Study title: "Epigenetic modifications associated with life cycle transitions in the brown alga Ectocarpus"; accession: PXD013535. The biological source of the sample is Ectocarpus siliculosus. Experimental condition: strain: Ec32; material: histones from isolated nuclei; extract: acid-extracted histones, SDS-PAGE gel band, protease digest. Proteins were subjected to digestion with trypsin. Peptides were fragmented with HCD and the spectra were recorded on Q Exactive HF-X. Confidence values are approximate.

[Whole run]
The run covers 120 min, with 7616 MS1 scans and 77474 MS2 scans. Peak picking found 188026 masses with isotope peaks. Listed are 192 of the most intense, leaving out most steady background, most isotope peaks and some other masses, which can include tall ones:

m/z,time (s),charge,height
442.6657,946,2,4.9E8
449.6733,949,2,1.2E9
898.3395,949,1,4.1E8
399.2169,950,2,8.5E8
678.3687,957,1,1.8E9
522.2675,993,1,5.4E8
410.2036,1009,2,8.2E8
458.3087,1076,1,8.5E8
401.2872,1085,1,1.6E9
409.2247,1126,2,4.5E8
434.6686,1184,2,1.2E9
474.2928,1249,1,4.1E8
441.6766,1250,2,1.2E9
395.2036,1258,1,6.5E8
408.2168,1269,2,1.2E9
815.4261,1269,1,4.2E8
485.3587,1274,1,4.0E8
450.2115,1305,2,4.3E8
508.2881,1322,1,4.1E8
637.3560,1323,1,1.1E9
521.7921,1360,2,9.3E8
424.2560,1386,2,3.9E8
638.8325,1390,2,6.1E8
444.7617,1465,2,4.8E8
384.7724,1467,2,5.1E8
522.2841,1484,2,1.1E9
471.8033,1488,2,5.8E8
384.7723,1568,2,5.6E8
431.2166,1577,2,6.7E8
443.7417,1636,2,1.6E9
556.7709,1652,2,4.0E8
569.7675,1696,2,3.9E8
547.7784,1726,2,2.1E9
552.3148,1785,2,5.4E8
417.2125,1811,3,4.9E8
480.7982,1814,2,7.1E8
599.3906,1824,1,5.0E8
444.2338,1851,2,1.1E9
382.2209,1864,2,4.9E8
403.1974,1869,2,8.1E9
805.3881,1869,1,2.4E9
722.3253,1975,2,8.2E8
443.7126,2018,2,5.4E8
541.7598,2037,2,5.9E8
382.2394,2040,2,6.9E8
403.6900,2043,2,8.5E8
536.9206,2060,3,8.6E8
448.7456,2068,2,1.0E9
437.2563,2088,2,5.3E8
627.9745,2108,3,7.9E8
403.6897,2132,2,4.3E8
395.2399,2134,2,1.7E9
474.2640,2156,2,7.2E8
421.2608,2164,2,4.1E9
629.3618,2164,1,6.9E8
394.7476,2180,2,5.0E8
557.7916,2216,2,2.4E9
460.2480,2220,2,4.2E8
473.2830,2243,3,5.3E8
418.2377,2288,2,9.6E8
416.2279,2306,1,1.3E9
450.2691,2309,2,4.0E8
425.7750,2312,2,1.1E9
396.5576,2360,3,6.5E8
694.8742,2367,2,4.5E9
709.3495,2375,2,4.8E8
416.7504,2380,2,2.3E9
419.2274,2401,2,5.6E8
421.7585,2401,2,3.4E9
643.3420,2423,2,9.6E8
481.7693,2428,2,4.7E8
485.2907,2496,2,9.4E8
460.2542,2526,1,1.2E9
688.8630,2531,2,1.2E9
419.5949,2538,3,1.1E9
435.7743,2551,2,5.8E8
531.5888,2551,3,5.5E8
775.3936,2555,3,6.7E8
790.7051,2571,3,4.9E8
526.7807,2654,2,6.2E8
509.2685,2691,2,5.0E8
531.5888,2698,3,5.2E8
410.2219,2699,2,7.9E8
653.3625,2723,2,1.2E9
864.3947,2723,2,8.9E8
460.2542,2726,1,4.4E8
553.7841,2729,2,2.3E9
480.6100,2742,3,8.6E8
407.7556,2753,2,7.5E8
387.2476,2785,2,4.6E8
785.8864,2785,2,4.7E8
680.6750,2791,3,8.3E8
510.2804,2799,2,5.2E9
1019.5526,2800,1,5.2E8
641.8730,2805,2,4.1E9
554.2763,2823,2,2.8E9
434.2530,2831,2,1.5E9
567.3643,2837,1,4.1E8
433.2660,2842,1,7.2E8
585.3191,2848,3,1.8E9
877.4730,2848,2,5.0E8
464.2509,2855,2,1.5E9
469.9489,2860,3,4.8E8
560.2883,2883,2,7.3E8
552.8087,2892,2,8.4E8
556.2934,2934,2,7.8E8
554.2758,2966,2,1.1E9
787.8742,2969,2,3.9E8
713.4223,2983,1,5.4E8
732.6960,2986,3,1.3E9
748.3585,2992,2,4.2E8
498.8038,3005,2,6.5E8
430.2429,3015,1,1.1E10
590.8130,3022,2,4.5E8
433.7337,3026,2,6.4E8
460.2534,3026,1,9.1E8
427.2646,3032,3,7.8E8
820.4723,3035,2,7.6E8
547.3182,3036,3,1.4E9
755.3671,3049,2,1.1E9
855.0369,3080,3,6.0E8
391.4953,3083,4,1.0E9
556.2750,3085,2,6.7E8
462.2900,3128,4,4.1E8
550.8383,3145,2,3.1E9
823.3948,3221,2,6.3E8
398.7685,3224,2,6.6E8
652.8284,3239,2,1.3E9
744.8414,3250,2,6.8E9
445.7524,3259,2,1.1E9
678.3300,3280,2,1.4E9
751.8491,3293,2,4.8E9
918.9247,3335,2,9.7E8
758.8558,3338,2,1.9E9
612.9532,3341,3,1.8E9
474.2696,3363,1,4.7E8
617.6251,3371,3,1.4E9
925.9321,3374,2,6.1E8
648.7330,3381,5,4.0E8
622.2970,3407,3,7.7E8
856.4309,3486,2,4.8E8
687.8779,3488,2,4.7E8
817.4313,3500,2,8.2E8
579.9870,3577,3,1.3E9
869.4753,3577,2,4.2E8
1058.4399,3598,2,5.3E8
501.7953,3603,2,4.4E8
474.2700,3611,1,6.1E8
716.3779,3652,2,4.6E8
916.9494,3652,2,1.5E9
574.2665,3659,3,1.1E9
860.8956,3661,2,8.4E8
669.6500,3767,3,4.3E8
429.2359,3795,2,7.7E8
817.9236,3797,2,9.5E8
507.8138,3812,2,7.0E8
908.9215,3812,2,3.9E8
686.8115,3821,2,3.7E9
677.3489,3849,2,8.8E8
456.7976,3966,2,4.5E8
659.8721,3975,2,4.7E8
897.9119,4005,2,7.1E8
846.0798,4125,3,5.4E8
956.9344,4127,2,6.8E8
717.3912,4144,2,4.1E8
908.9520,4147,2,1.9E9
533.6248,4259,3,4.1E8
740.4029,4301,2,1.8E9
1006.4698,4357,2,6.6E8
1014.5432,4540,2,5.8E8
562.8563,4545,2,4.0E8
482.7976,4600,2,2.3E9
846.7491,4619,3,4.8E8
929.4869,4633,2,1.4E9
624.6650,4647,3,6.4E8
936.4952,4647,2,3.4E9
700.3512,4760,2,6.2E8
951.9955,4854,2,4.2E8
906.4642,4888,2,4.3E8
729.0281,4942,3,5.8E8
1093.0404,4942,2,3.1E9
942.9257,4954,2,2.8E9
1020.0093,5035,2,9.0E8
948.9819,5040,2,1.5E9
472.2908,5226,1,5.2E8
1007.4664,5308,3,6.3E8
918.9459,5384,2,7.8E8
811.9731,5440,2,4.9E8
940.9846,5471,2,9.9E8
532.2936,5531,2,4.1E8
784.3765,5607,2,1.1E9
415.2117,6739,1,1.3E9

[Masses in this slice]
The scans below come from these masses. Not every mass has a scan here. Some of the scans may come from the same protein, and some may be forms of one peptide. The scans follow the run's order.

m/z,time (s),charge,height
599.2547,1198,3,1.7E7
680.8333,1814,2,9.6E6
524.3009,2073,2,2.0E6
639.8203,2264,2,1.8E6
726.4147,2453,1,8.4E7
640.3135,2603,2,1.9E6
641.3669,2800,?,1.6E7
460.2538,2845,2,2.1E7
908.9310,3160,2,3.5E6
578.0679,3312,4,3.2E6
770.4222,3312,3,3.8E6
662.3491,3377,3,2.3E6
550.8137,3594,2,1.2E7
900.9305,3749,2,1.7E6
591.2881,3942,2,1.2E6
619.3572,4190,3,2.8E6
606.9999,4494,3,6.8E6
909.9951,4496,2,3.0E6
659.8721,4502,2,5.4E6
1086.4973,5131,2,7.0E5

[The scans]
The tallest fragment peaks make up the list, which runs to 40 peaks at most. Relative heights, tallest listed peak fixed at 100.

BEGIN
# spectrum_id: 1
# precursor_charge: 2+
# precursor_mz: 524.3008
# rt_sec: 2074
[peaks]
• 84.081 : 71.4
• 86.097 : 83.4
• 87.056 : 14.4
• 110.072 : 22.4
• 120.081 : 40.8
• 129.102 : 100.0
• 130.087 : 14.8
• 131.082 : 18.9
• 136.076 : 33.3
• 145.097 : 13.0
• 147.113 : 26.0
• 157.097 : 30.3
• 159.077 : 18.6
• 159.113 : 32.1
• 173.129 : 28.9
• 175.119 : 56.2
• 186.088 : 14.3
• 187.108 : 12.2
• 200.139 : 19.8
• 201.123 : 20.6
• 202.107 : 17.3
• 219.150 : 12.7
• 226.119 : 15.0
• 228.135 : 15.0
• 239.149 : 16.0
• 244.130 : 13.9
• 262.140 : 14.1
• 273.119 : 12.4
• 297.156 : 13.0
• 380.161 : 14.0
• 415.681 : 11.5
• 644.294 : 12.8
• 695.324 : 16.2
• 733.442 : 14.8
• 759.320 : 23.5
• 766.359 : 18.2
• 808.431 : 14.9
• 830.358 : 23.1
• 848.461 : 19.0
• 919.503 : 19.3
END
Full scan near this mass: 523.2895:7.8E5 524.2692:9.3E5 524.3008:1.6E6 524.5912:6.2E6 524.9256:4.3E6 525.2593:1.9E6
Annotated peaks: 175.119 y1 +R | 733.442 y6 | 848.461 y7 +D | 919.503 y8 +A | 200.139 b2 +KA | 297.156 b3-H2O | 84.081 imm(K-NH3) | 86.097 imm(L/I) | 120.081 imm(F)
Sequences that fit:
- KADGQFILR (very strong, 99%)
Protein: Uncharacterized protein (Esi_0430_0005, D8LN90)

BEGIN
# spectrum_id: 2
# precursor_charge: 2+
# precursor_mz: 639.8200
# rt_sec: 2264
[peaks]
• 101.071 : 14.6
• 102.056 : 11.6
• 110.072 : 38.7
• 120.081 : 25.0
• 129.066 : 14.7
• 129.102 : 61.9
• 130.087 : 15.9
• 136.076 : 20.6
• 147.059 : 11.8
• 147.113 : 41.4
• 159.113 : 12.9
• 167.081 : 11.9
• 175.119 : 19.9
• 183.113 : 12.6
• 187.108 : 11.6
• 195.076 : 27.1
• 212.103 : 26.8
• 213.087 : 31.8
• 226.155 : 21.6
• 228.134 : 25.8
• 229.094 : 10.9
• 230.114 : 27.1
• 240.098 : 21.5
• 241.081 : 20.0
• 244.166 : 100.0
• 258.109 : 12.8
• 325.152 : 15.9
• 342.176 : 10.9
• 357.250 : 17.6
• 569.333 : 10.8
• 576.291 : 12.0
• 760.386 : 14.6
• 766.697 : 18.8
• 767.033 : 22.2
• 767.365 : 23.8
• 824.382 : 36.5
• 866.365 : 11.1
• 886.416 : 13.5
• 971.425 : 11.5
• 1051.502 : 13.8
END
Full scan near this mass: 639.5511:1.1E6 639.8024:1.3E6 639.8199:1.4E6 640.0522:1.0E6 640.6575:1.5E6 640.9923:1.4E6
Annotated peaks: 147.113 y1 +K | 767.365 y7 | 824.382 y8 +G | 1051.502 y11 +GGL | 228.134 b2 +LN | 342.176 b4 +GG | 129.102 y1-H2O | 130.087 y1-NH3 | 760.386 y8-CH4SO | 325.152 b4-NH3 | 886.416 b10-H2O | 229.094 internal-NGG
Sequences that fit:
- LNGGLGTSM(ox)GLDK (strong, 90%)
Protein: Uncharacterized protein (Esi_0430_0005, D8LN90)

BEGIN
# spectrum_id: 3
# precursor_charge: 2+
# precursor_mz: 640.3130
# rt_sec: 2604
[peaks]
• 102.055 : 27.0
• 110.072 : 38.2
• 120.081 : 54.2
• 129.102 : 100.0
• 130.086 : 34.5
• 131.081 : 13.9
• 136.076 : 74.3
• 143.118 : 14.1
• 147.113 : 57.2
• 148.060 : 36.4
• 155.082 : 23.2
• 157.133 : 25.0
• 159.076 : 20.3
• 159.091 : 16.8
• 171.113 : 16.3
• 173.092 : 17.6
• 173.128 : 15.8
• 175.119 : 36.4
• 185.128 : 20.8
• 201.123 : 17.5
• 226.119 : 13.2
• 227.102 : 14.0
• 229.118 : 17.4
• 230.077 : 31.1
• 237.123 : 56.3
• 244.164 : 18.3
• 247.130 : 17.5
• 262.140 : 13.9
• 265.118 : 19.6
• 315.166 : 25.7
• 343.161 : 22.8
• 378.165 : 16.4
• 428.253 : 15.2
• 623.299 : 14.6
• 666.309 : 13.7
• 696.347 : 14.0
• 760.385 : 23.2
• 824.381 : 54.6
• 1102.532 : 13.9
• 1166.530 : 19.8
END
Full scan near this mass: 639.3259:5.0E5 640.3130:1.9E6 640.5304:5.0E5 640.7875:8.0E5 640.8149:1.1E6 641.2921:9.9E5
Against scan 2, this peptide measures about 0.99 Da heavier. Shared peaks include that scan's y1 and y8. Moved by the same mass: that scan's b2 to 229.118, b4 to 343.161.
Annotated peaks: 147.113 y1 +K | 262.140 y2 +D | 666.309 y6 | 824.381 y8 +GT | 1166.530 y12 | 229.118 b2 +LN(deam) | 343.161 b4 +GG | 129.102 y1-H2O | 130.086 y1-NH3 | 760.385 y8-CH4SO | 1102.532 y12-CH4SO | 201.123 a2 | 315.166 a4 | 230.077 internal-N(deam)GG
Sequences that fit:
- LN(deam)GGLGTSM(ox)GLDK (very strong, 99%)
Protein: Uncharacterized protein (Esi_0430_0005, D8LN90)

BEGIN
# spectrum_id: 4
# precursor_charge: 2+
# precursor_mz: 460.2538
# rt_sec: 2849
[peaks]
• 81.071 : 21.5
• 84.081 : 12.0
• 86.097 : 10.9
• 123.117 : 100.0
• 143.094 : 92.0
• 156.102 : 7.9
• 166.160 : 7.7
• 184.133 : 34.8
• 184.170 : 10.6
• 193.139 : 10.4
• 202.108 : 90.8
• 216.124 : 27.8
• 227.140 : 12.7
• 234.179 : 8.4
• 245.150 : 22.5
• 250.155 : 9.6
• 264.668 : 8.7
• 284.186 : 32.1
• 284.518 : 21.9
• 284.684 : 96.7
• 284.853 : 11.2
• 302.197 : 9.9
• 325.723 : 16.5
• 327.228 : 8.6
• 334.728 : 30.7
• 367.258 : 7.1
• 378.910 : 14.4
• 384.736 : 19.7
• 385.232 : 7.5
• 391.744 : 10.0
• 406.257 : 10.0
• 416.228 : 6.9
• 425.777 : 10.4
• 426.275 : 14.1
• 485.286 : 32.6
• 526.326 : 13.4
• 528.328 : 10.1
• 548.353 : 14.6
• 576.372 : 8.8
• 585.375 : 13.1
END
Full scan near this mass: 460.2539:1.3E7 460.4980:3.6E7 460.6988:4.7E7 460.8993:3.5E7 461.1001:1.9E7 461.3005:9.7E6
Annotated peaks: 548.353 y4 | 416.228 y7-NH3(2+) | 86.097 imm(L/I)
Sequences that fit:
- ADGQFILR (weak, 60%)
Protein: Uncharacterized protein (Esi_0430_0005, D8LN90), if the peptide is right

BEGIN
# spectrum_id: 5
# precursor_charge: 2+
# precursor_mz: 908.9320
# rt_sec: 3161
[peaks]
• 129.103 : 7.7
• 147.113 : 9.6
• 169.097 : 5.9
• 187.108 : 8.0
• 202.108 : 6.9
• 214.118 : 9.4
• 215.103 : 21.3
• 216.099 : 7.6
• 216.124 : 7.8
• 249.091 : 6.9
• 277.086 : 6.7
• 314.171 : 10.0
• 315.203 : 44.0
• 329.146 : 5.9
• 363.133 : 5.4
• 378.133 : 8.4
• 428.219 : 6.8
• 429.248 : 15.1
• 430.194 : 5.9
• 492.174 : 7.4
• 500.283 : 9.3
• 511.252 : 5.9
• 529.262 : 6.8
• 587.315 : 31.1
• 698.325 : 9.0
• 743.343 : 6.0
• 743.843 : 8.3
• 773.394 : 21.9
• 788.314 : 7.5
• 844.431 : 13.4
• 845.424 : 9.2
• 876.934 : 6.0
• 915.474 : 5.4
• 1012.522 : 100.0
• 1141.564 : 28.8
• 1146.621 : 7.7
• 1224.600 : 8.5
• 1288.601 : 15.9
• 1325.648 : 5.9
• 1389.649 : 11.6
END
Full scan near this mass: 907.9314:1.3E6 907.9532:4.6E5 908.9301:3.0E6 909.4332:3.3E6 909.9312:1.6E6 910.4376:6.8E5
Annotated peaks: 147.113 y1 +K | 315.203 y3 +PA | 429.248 y4 +N | 500.283 y5 +A | 587.315 y6 +S | 773.394 y7 +W | 844.431 y8 +A | 915.474 y9 +A | 1012.522 y10 +P | 1141.564 y11 +E | 1288.601 y12 +M(ox) | 1389.649 y13 +T | 215.103 b2 +VD | 314.171 b3 +V | 529.262 b5 +NT | 129.103 y1-H2O | 1224.600 y12-CH4SO | 1325.648 y13-CH4SO | 743.343 y14-H2O(2+) | 511.252 b5-H2O | 788.314 b7-NH3 | 187.108 a2 | 876.934 prec-CH4SO(2+) | 169.097 internal-PA | 214.118 internal-VN | 216.099 internal-NT | 249.091 internal-TM(ox) | 277.086 internal-M(ox)E | 329.146 internal-DVN | 363.133 internal-NTM(ox) | 378.133 internal-TM(ox)E | 430.194 internal-DVNT | 492.174 internal-NTM(ox)E | 743.843 y14-H2O(2+)+i
Sequences that fit:
- VDVNTM(ox)EPAAWSANPAK (very strong, 99%)
Protein: Uncharacterized protein (Esi_0430_0005, D8LN90)

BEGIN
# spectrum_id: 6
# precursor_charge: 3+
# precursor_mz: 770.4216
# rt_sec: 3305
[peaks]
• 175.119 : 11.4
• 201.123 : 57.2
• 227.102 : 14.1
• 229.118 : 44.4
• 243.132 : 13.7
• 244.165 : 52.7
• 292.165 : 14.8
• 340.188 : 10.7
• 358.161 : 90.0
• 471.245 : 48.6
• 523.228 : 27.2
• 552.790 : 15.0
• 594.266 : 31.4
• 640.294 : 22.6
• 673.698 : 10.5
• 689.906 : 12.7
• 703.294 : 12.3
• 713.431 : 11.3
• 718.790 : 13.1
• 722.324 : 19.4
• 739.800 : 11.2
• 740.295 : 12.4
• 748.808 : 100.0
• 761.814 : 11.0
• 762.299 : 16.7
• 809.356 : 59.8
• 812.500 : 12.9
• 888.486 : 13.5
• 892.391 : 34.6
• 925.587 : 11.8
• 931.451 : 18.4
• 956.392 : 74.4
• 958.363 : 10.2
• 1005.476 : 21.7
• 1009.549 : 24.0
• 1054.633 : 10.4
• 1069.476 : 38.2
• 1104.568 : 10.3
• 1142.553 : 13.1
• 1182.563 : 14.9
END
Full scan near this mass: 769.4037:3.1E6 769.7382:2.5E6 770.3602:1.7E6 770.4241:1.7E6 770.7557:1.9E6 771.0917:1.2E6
Annotated peaks: 244.165 y2 +PK | 713.431 y6 | 812.500 y7 +V | 925.587 y8 +L | 1054.633 y9 +E | 689.906 y12(2+) +PNL | 1009.549 y18(2+) | 292.165 b2 +KY | 931.451 b8 | 1142.553 b10 +PN
Sequences that fit:
- KYPELANDPNLELVQNKVPK (strong, 90%)
Protein: Uncharacterized protein (Esi_0430_0005, D8LN90)
Probably co-isolated: DIELIM(ox)SQASC(cam)TR (2+), giving 175.119 y1 | 229.118 b2 | 358.161 b3 | 471.245 b4 | 523.228 y4 | 594.266 y5 | 722.324 y6 | 809.356 y7 | 956.392 y8 | 1069.476 y9 | 1182.563 y10

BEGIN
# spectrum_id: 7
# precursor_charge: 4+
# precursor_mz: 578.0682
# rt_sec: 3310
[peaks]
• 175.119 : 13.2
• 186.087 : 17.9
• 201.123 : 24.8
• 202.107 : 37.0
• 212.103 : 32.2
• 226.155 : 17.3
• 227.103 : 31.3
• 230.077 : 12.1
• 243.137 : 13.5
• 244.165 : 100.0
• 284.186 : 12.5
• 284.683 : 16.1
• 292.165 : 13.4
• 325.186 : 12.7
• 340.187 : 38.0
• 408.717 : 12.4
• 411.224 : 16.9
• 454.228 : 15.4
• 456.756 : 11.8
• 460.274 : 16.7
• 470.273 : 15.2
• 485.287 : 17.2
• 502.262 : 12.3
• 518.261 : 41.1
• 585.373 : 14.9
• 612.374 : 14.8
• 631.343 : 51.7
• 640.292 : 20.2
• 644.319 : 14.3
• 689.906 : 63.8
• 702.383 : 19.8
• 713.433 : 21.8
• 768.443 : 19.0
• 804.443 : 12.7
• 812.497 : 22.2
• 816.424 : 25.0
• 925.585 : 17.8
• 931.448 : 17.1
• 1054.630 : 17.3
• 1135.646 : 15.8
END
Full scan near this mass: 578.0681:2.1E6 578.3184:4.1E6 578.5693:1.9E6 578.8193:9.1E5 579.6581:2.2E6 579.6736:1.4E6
The same neutral mass as scan 6, in a different charge state and at about the same time. Recurring here: scan 6's b2, b8, y2, y6, y7, y8, y9 and y12(2+).
Annotated peaks: 244.165 y2 +PK | 585.373 y5 +NKV | 713.433 y6 +Q | 812.497 y7 +V | 925.585 y8 +L | 1054.630 y9 +E | 689.906 y12(2+) +PNL | 460.274 y12(3+) | 804.443 y14(2+) +ND | 292.165 b2 +KY | 518.261 b4 +PE | 631.343 b5 +L | 702.383 b6 +A | 816.424 b7 +N | 408.717 b7(2+) | 931.448 b8 +D | 226.155 y2-H2O | 186.087 internal-AN | 212.103 internal-PN | 227.103 internal-PE | 230.077 internal-ND | 325.186 internal-PNL | 340.187 internal-PEL | 411.224 internal-PELA | 454.228 internal-PNLE | 470.273 internal-VQNK | 640.292 internal-PELAND
Sequences that fit:
- KYPELANDPNLELVQNKVPK (very strong, 99%)
Protein: Uncharacterized protein (Esi_0430_0005, D8LN90)

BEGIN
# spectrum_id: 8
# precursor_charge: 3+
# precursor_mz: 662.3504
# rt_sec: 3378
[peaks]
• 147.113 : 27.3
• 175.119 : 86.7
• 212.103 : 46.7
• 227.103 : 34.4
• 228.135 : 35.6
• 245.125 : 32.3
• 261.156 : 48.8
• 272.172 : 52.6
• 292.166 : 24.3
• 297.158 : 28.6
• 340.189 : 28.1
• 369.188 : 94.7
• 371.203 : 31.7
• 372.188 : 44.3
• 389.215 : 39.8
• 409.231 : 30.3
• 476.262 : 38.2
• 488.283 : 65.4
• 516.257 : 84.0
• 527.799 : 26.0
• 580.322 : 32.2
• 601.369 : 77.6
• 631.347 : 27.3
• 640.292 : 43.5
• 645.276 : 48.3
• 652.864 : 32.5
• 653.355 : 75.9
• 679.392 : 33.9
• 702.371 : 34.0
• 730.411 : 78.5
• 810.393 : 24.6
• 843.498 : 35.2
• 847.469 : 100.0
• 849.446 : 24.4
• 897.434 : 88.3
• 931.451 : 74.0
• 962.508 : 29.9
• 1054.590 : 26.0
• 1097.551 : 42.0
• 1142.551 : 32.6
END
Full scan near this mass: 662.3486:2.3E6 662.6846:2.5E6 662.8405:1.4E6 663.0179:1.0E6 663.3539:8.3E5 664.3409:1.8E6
Compared with scan 6, the neutral mass is about 324.21 Da lighter. Shared peaks include that scan's b2, b8 and b10. Moved by the same mass, divided by the ion's charge: scan 6's y7 to 488.283 (y4 here), y8 to 601.369 (y5 here), y9 to 730.411 (y6 here), y12(2+) to 527.799 (y9(2+) here).
Annotated peaks: 147.113 y1 +K | 261.156 y2 +N | 488.283 y4 +VQ | 601.369 y5 +L | 730.411 y6 +E | 843.498 y7 +L | 1054.590 y9 +PN | 527.799 y9(2+) | 292.166 b2 +KY | 389.215 b3 +P | 631.347 b5 +EL | 931.451 b8 +AND | 1142.551 b10 +PN | 371.203 b3-H2O | 372.188 b3-NH3 | 340.189 internal-PEL | 640.292 internal-PELAND
Sequences that fit:
- KYPELANDPNLELVQNK (very strong, 99%)
Protein: Uncharacterized protein (Esi_0430_0005, D8LN90)

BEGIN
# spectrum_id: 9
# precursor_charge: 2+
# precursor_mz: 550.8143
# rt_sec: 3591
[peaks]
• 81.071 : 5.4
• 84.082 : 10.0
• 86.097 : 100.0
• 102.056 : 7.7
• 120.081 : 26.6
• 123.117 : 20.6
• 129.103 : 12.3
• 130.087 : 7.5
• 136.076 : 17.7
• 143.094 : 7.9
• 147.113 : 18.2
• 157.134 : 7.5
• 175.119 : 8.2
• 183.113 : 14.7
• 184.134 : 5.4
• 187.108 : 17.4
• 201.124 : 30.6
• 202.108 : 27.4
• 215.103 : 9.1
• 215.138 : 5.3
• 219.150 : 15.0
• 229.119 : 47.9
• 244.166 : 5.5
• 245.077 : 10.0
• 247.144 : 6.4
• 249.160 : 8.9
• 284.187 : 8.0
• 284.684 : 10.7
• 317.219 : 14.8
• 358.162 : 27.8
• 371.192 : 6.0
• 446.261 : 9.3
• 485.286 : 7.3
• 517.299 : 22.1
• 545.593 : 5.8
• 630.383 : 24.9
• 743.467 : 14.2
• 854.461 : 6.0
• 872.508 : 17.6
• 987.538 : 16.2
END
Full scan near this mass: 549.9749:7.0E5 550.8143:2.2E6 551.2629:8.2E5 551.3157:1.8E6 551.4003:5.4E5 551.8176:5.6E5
Annotated peaks: 147.113 y1 +K | 317.219 y3 +GI | 446.261 y4 +E | 517.299 y5 +A | 630.383 y6 +L | 743.467 y7 +L | 872.508 y8 +E | 987.538 y9 +D | 229.119 b2 +LD | 358.162 b3 +E | 129.103 y1-H2O | 130.087 y1-NH3 | 201.124 a2 | 245.077 internal-DE | 371.192 internal-LAEG | 84.082 imm(K-NH3) | 86.097 imm(L/I) | 102.056 imm(E)
Sequences that fit:
- LDELLAEGIK (very strong, 99%)
Protein: Uncharacterized protein (Esi_0430_0005, D8LN90)

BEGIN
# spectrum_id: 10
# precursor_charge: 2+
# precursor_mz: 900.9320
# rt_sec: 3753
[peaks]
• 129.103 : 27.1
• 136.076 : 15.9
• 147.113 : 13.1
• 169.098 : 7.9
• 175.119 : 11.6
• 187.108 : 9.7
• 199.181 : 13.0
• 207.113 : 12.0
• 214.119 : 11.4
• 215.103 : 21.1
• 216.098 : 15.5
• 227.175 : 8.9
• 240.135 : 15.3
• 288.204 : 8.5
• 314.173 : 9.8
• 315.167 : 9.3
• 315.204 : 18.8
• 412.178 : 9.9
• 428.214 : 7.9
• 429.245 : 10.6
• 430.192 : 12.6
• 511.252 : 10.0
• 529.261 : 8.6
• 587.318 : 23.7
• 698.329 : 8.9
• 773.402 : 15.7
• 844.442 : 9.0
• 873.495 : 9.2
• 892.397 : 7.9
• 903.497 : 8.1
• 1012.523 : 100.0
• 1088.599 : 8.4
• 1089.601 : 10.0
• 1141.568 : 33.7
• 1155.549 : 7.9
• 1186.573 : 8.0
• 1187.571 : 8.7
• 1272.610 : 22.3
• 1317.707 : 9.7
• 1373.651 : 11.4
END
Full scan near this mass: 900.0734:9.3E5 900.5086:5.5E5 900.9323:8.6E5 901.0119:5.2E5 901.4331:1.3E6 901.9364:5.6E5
Compared with scan 5, the neutral mass is about 16.00 Da lighter. Recurring here: scan 5's y1, y3, y4, y6, y7, y8, y10 and y11. Shifted by that mass: scan 5's y12 to 1272.610, y13 to 1373.651.
Annotated peaks: 147.113 y1 +K | 315.204 y3 +PA | 429.245 y4 +N | 587.318 y6 +SA | 773.402 y7 +W | 844.442 y8 +A | 1012.523 y10 +PA | 1141.568 y11 +E | 1272.610 y12 +M | 1373.651 y13 +T | 215.103 b2 +VD | 314.173 b3 +V | 428.214 b4 +N | 529.261 b5 +T | 129.103 y1-H2O | 511.252 b5-H2O | 187.108 a2 | 169.098 internal-PA | 214.119 internal-VN | 216.098 internal-NT | 240.135 internal-PAA | 315.167 internal-VNT | 430.192 internal-DVNT
Sequences that fit:
- VDVNTMEPAAWSANPAK (very strong, 99%)
Protein: Uncharacterized protein (Esi_0430_0005, D8LN90)

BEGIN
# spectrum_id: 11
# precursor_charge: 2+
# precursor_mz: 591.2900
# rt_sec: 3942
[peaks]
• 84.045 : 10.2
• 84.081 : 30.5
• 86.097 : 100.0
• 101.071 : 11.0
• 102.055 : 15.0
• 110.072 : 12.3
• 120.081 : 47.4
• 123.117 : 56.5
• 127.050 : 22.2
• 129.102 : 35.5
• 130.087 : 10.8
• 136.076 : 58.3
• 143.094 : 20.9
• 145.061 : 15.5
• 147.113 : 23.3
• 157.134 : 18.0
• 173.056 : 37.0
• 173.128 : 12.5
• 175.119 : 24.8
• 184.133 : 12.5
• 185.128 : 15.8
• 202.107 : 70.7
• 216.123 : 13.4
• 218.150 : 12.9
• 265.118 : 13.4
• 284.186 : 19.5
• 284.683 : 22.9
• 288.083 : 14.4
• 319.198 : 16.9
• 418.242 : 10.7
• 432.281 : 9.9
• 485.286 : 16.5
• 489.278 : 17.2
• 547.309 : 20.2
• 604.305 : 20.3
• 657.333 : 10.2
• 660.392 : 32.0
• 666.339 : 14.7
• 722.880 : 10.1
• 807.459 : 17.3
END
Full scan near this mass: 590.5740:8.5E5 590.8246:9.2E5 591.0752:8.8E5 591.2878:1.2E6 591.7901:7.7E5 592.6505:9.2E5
Annotated peaks: 147.113 y1 +K | 218.150 y2 +A | 319.198 y3 +T | 432.281 y4 +L | 547.309 y5 +D | 660.392 y6 +L | 807.459 y7 +F | 173.056 b2 +GD | 288.083 b3 +D | 129.102 y1-H2O | 130.087 y1-NH3 | 145.061 a2 | 84.081 imm(K-NH3) | 86.097 imm(L/I) | 120.081 imm(F)
Sequences that fit:
- GDDSFLDLTAK (very strong, 99%)
Protein: Uncharacterized protein (Esi_0430_0005, D8LN90)

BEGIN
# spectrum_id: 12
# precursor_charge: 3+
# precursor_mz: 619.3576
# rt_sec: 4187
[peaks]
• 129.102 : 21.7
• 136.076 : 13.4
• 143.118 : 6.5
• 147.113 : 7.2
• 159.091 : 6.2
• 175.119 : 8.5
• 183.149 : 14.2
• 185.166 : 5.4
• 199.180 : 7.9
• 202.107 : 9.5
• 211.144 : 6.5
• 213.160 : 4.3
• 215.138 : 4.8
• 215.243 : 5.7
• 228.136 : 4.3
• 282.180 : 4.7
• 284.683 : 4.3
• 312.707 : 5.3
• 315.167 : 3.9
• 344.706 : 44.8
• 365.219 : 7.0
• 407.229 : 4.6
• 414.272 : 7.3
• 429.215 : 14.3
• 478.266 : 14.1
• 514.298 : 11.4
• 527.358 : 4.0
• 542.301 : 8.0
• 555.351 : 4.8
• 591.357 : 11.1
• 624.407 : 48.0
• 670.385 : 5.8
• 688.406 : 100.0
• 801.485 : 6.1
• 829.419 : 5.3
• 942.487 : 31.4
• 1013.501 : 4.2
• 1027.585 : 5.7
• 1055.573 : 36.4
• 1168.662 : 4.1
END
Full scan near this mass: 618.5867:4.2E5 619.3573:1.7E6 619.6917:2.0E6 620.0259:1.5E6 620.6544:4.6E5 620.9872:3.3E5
Annotated peaks: 147.113 y1 +K | 407.229 y3 +M(ox)I | 478.266 y4 +A | 591.357 y5 +L | 688.406 y6 +P | 344.706 y6(2+) | 801.485 y7 +I | 555.351 b5 | 670.385 b6 +D | 942.487 b10 | 1055.573 b11 +L | 1168.662 b12 +I | 129.102 y1-H2O | 414.272 y4-CH4SO | 624.407 y6-CH4SO | 312.707 y6-CH4SO(2+) | 527.358 a5 | 1027.585 a11 | 183.149 internal-IP-CO | 211.144 internal-IP | 228.136 internal-GGL | 282.180 internal-PLA | 315.167 internal-SGGL | 429.215 internal-PLAM(ox) | 542.301 internal-PLAM(ox)I
Sequences that fit:
- LKEAIDASGGLIPLAM(ox)IK (very strong, 99%)
Protein: Uncharacterized protein (Esi_0430_0005, D8LN90)

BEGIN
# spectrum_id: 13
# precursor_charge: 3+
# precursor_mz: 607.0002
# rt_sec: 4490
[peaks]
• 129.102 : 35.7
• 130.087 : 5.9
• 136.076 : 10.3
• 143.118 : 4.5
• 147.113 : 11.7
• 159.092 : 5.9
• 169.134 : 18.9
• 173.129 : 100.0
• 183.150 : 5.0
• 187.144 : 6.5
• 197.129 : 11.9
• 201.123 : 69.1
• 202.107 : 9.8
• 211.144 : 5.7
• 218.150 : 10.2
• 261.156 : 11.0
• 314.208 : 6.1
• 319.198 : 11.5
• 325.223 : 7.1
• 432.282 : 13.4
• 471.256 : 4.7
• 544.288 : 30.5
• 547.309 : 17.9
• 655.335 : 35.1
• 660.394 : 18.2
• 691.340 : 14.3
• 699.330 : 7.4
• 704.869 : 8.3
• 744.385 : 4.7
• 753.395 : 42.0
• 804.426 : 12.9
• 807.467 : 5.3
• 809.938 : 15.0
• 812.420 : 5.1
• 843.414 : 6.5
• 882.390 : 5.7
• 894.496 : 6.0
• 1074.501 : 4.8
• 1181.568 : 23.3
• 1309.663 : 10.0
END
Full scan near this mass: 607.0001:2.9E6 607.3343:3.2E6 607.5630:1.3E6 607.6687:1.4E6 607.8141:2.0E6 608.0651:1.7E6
Relative to scan 11, this peptide measures about 637.41 Da heavier. Recurring here: scan 11's y1, y2, y3, y4, y5, y6 and y7.
Annotated peaks: 147.113 y1 +K | 218.150 y2 +A | 319.198 y3 +T | 432.282 y4 +L | 547.309 y5 +D | 660.394 y6 +L | 807.467 y7 +F | 894.496 y8 +S | 1181.568 y11 +GDD | 1309.663 y12 +K | 655.335 y12(2+) | 704.869 y13(2+) +V | 753.395 y14(2+) +P | 809.938 y15(2+) +L | 201.123 b2 +SL | 314.208 b3 +L | 129.102 y1-H2O | 130.087 y1-NH3 | 744.385 y14-H2O(2+) | 173.129 a2 | 169.134 internal-PV-CO | 183.150 internal-LP-CO | 197.129 internal-PV | 211.144 internal-LP | 325.223 internal-PVK
Sequences that fit:
- SLLPVKGDDSFLDLTAK (very strong, 99%)
Protein: Uncharacterized protein (Esi_0430_0005, D8LN90)

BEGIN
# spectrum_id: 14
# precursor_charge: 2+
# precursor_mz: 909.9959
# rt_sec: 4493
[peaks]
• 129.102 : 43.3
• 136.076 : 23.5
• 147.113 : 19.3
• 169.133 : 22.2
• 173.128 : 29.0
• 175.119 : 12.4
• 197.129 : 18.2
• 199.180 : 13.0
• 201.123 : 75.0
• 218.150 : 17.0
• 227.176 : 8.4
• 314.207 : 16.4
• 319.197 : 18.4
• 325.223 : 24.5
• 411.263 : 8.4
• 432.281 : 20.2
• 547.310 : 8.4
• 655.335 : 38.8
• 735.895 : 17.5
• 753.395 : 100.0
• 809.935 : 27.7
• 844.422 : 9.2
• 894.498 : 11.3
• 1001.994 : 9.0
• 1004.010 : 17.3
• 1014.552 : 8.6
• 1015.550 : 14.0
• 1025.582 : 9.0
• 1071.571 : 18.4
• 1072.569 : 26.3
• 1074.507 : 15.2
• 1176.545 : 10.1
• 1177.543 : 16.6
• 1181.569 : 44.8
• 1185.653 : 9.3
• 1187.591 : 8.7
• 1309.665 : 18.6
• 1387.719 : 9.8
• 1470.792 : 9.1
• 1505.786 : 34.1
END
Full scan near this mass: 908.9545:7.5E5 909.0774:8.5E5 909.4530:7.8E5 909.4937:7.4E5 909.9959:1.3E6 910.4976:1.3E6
Same neutral mass as scan 13, in a different charge state and at about the same time. Shared peaks include scan 13's y4, y5, y8, y11, y12, y12(2+), y14(2+) and y15(2+).
Annotated peaks: 147.113 y1 +K | 218.150 y2 +A | 319.197 y3 +T | 432.281 y4 +L | 547.310 y5 +D | 894.498 y8 +SFL | 1181.569 y11 +GDD | 1309.665 y12 +K | 655.335 y12(2+) | 1505.786 y14 +PV | 753.395 y14(2+) | 809.935 y15(2+) +L | 201.123 b2 +SL | 314.207 b3 +L | 411.263 b4 +P | 1387.719 b13 | 129.102 y1-H2O | 173.128 a2 | 169.133 internal-PV-CO | 197.129 internal-PV | 199.180 internal-LL-CO | 227.176 internal-LL | 325.223 internal-PVK
Sequences that fit:
- SLLPVKGDDSFLDLTAK (very strong, 99%)
Protein: Uncharacterized protein (Esi_0430_0005, D8LN90)

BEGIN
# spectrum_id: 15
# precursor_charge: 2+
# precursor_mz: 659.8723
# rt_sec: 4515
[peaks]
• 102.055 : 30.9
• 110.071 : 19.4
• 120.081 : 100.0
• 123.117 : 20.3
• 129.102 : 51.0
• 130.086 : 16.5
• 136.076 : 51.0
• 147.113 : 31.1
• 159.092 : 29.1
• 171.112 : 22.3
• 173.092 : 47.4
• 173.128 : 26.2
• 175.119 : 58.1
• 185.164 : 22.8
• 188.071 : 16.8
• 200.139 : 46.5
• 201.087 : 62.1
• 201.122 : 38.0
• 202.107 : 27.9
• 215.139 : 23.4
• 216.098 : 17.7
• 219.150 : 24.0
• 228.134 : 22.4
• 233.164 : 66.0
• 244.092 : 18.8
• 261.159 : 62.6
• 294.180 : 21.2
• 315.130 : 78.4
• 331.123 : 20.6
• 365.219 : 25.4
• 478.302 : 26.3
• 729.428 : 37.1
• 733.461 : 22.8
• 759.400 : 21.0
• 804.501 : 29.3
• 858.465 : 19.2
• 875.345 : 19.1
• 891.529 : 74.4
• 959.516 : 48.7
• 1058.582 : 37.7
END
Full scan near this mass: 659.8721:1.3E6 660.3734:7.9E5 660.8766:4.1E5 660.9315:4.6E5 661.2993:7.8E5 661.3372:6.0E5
Annotated peaks: 147.113 y1 +K | 294.180 y2 +F | 365.219 y3 +A | 478.302 y4 +L | 733.461 y7 +AAI | 804.501 y8 +A | 891.529 y9 +S | 201.087 b2 +AE | 315.130 b3 +N | 129.102 y1-H2O | 130.086 y1-NH3 | 173.092 a2 | 102.055 imm(E) | 120.081 imm(F)
Sequences that fit:
- AENLSAAAILAFK (very strong, 99%)
Protein: Uncharacterized protein (Esi_0430_0005, D8LN90)
Probably co-isolated: IFVTELEQAIR (2+), giving 175.119 y1 | 261.159 b2 | 729.428 y6 | 858.465 y7 | 959.516 y8 | 1058.582 y9

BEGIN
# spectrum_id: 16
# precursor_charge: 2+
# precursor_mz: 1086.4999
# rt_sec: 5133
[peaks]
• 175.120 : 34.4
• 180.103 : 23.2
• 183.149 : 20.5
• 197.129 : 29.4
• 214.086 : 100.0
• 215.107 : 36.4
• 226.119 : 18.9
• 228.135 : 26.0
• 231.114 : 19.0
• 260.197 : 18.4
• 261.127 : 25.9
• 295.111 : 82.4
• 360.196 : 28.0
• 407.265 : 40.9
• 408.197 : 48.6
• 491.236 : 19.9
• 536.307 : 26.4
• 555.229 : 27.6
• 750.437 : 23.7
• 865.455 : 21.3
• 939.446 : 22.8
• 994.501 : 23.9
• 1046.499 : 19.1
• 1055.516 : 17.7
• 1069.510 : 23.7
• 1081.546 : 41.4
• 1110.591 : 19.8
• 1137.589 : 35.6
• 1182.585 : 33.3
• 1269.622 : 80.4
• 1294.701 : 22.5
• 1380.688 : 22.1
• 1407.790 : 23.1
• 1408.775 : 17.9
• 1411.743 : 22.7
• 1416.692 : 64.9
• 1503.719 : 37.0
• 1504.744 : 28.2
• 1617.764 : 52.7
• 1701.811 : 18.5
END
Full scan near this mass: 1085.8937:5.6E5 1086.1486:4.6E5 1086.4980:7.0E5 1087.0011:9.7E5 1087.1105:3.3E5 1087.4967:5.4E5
Annotated peaks: 260.197 y2 +LK | 407.265 y3 +F | 536.307 y4 +E | 750.437 y6 +TL | 865.455 y7 +D | 994.501 y8 +E | 1081.546 y9 +S | 1182.585 y10 +T | 1269.622 y11 +S | 1416.692 y12 +F | 1503.719 y13 +S | 1617.764 y14 +N | 939.446 y16(2+) +LM(ox) | 295.111 b2 +FM(ox) | 408.197 b3 +L | 555.229 b4 +M(ox) | 231.114 b2-CH4SO | 261.127 internal-M(ox)L
Sequences that fit:
- FM(ox)LM(ox)NSFSTSEDTLEFLK (very strong, 99%)
Protein: Uncharacterized protein (Esi_0430_0005, D8LN90)

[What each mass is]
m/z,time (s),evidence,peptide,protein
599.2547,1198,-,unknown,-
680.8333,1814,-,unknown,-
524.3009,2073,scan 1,KADGQFILR,Uncharacterized protein (D8LN90)
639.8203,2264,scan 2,LNGGLGTSM(ox)GLDK,Uncharacterized protein (D8LN90)
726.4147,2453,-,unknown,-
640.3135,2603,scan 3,LN(deam)GGLGTSM(ox)GLDK,Uncharacterized protein (D8LN90)
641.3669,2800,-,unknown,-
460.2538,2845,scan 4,ADGQFILR (uncertain),"Uncharacterized protein (D8LN90), if the peptide is right"
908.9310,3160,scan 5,VDVNTM(ox)EPAAWSANPAK,Uncharacterized protein (D8LN90)
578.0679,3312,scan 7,KYPELANDPNLELVQNKVPK,Uncharacterized protein (D8LN90)
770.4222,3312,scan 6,KYPELANDPNLELVQNKVPK,Uncharacterized protein (D8LN90)
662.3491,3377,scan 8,KYPELANDPNLELVQNK,Uncharacterized protein (D8LN90)
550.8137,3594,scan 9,LDELLAEGIK,Uncharacterized protein (D8LN90)
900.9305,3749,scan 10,VDVNTMEPAAWSANPAK,Uncharacterized protein (D8LN90)
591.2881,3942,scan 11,GDDSFLDLTAK,Uncharacterized protein (D8LN90)
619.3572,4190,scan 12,LKEAIDASGGLIPLAM(ox)IK,Uncharacterized protein (D8LN90)
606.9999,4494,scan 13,SLLPVKGDDSFLDLTAK,Uncharacterized protein (D8LN90)
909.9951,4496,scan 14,SLLPVKGDDSFLDLTAK,Uncharacterized protein (D8LN90)
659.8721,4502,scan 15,AENLSAAAILAFK,Uncharacterized protein (D8LN90)
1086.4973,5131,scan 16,FM(ox)LM(ox)NSFSTSEDTLEFLK,Uncharacterized protein (D8LN90)

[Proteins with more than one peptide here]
- Scans 1, 2, 3, 5, 6, 7, 8, 9, 10, 11, 12, 13, 14, 15 and 16: 11 peptides of Uncharacterized protein (Esi_0430_0005, D8LN90). These scans cover residues 22-34, 85-97, 100-116, 131-185, 205-214, 264-272 and 306-323 of its 1071 residues. Scan 4 may belong here too.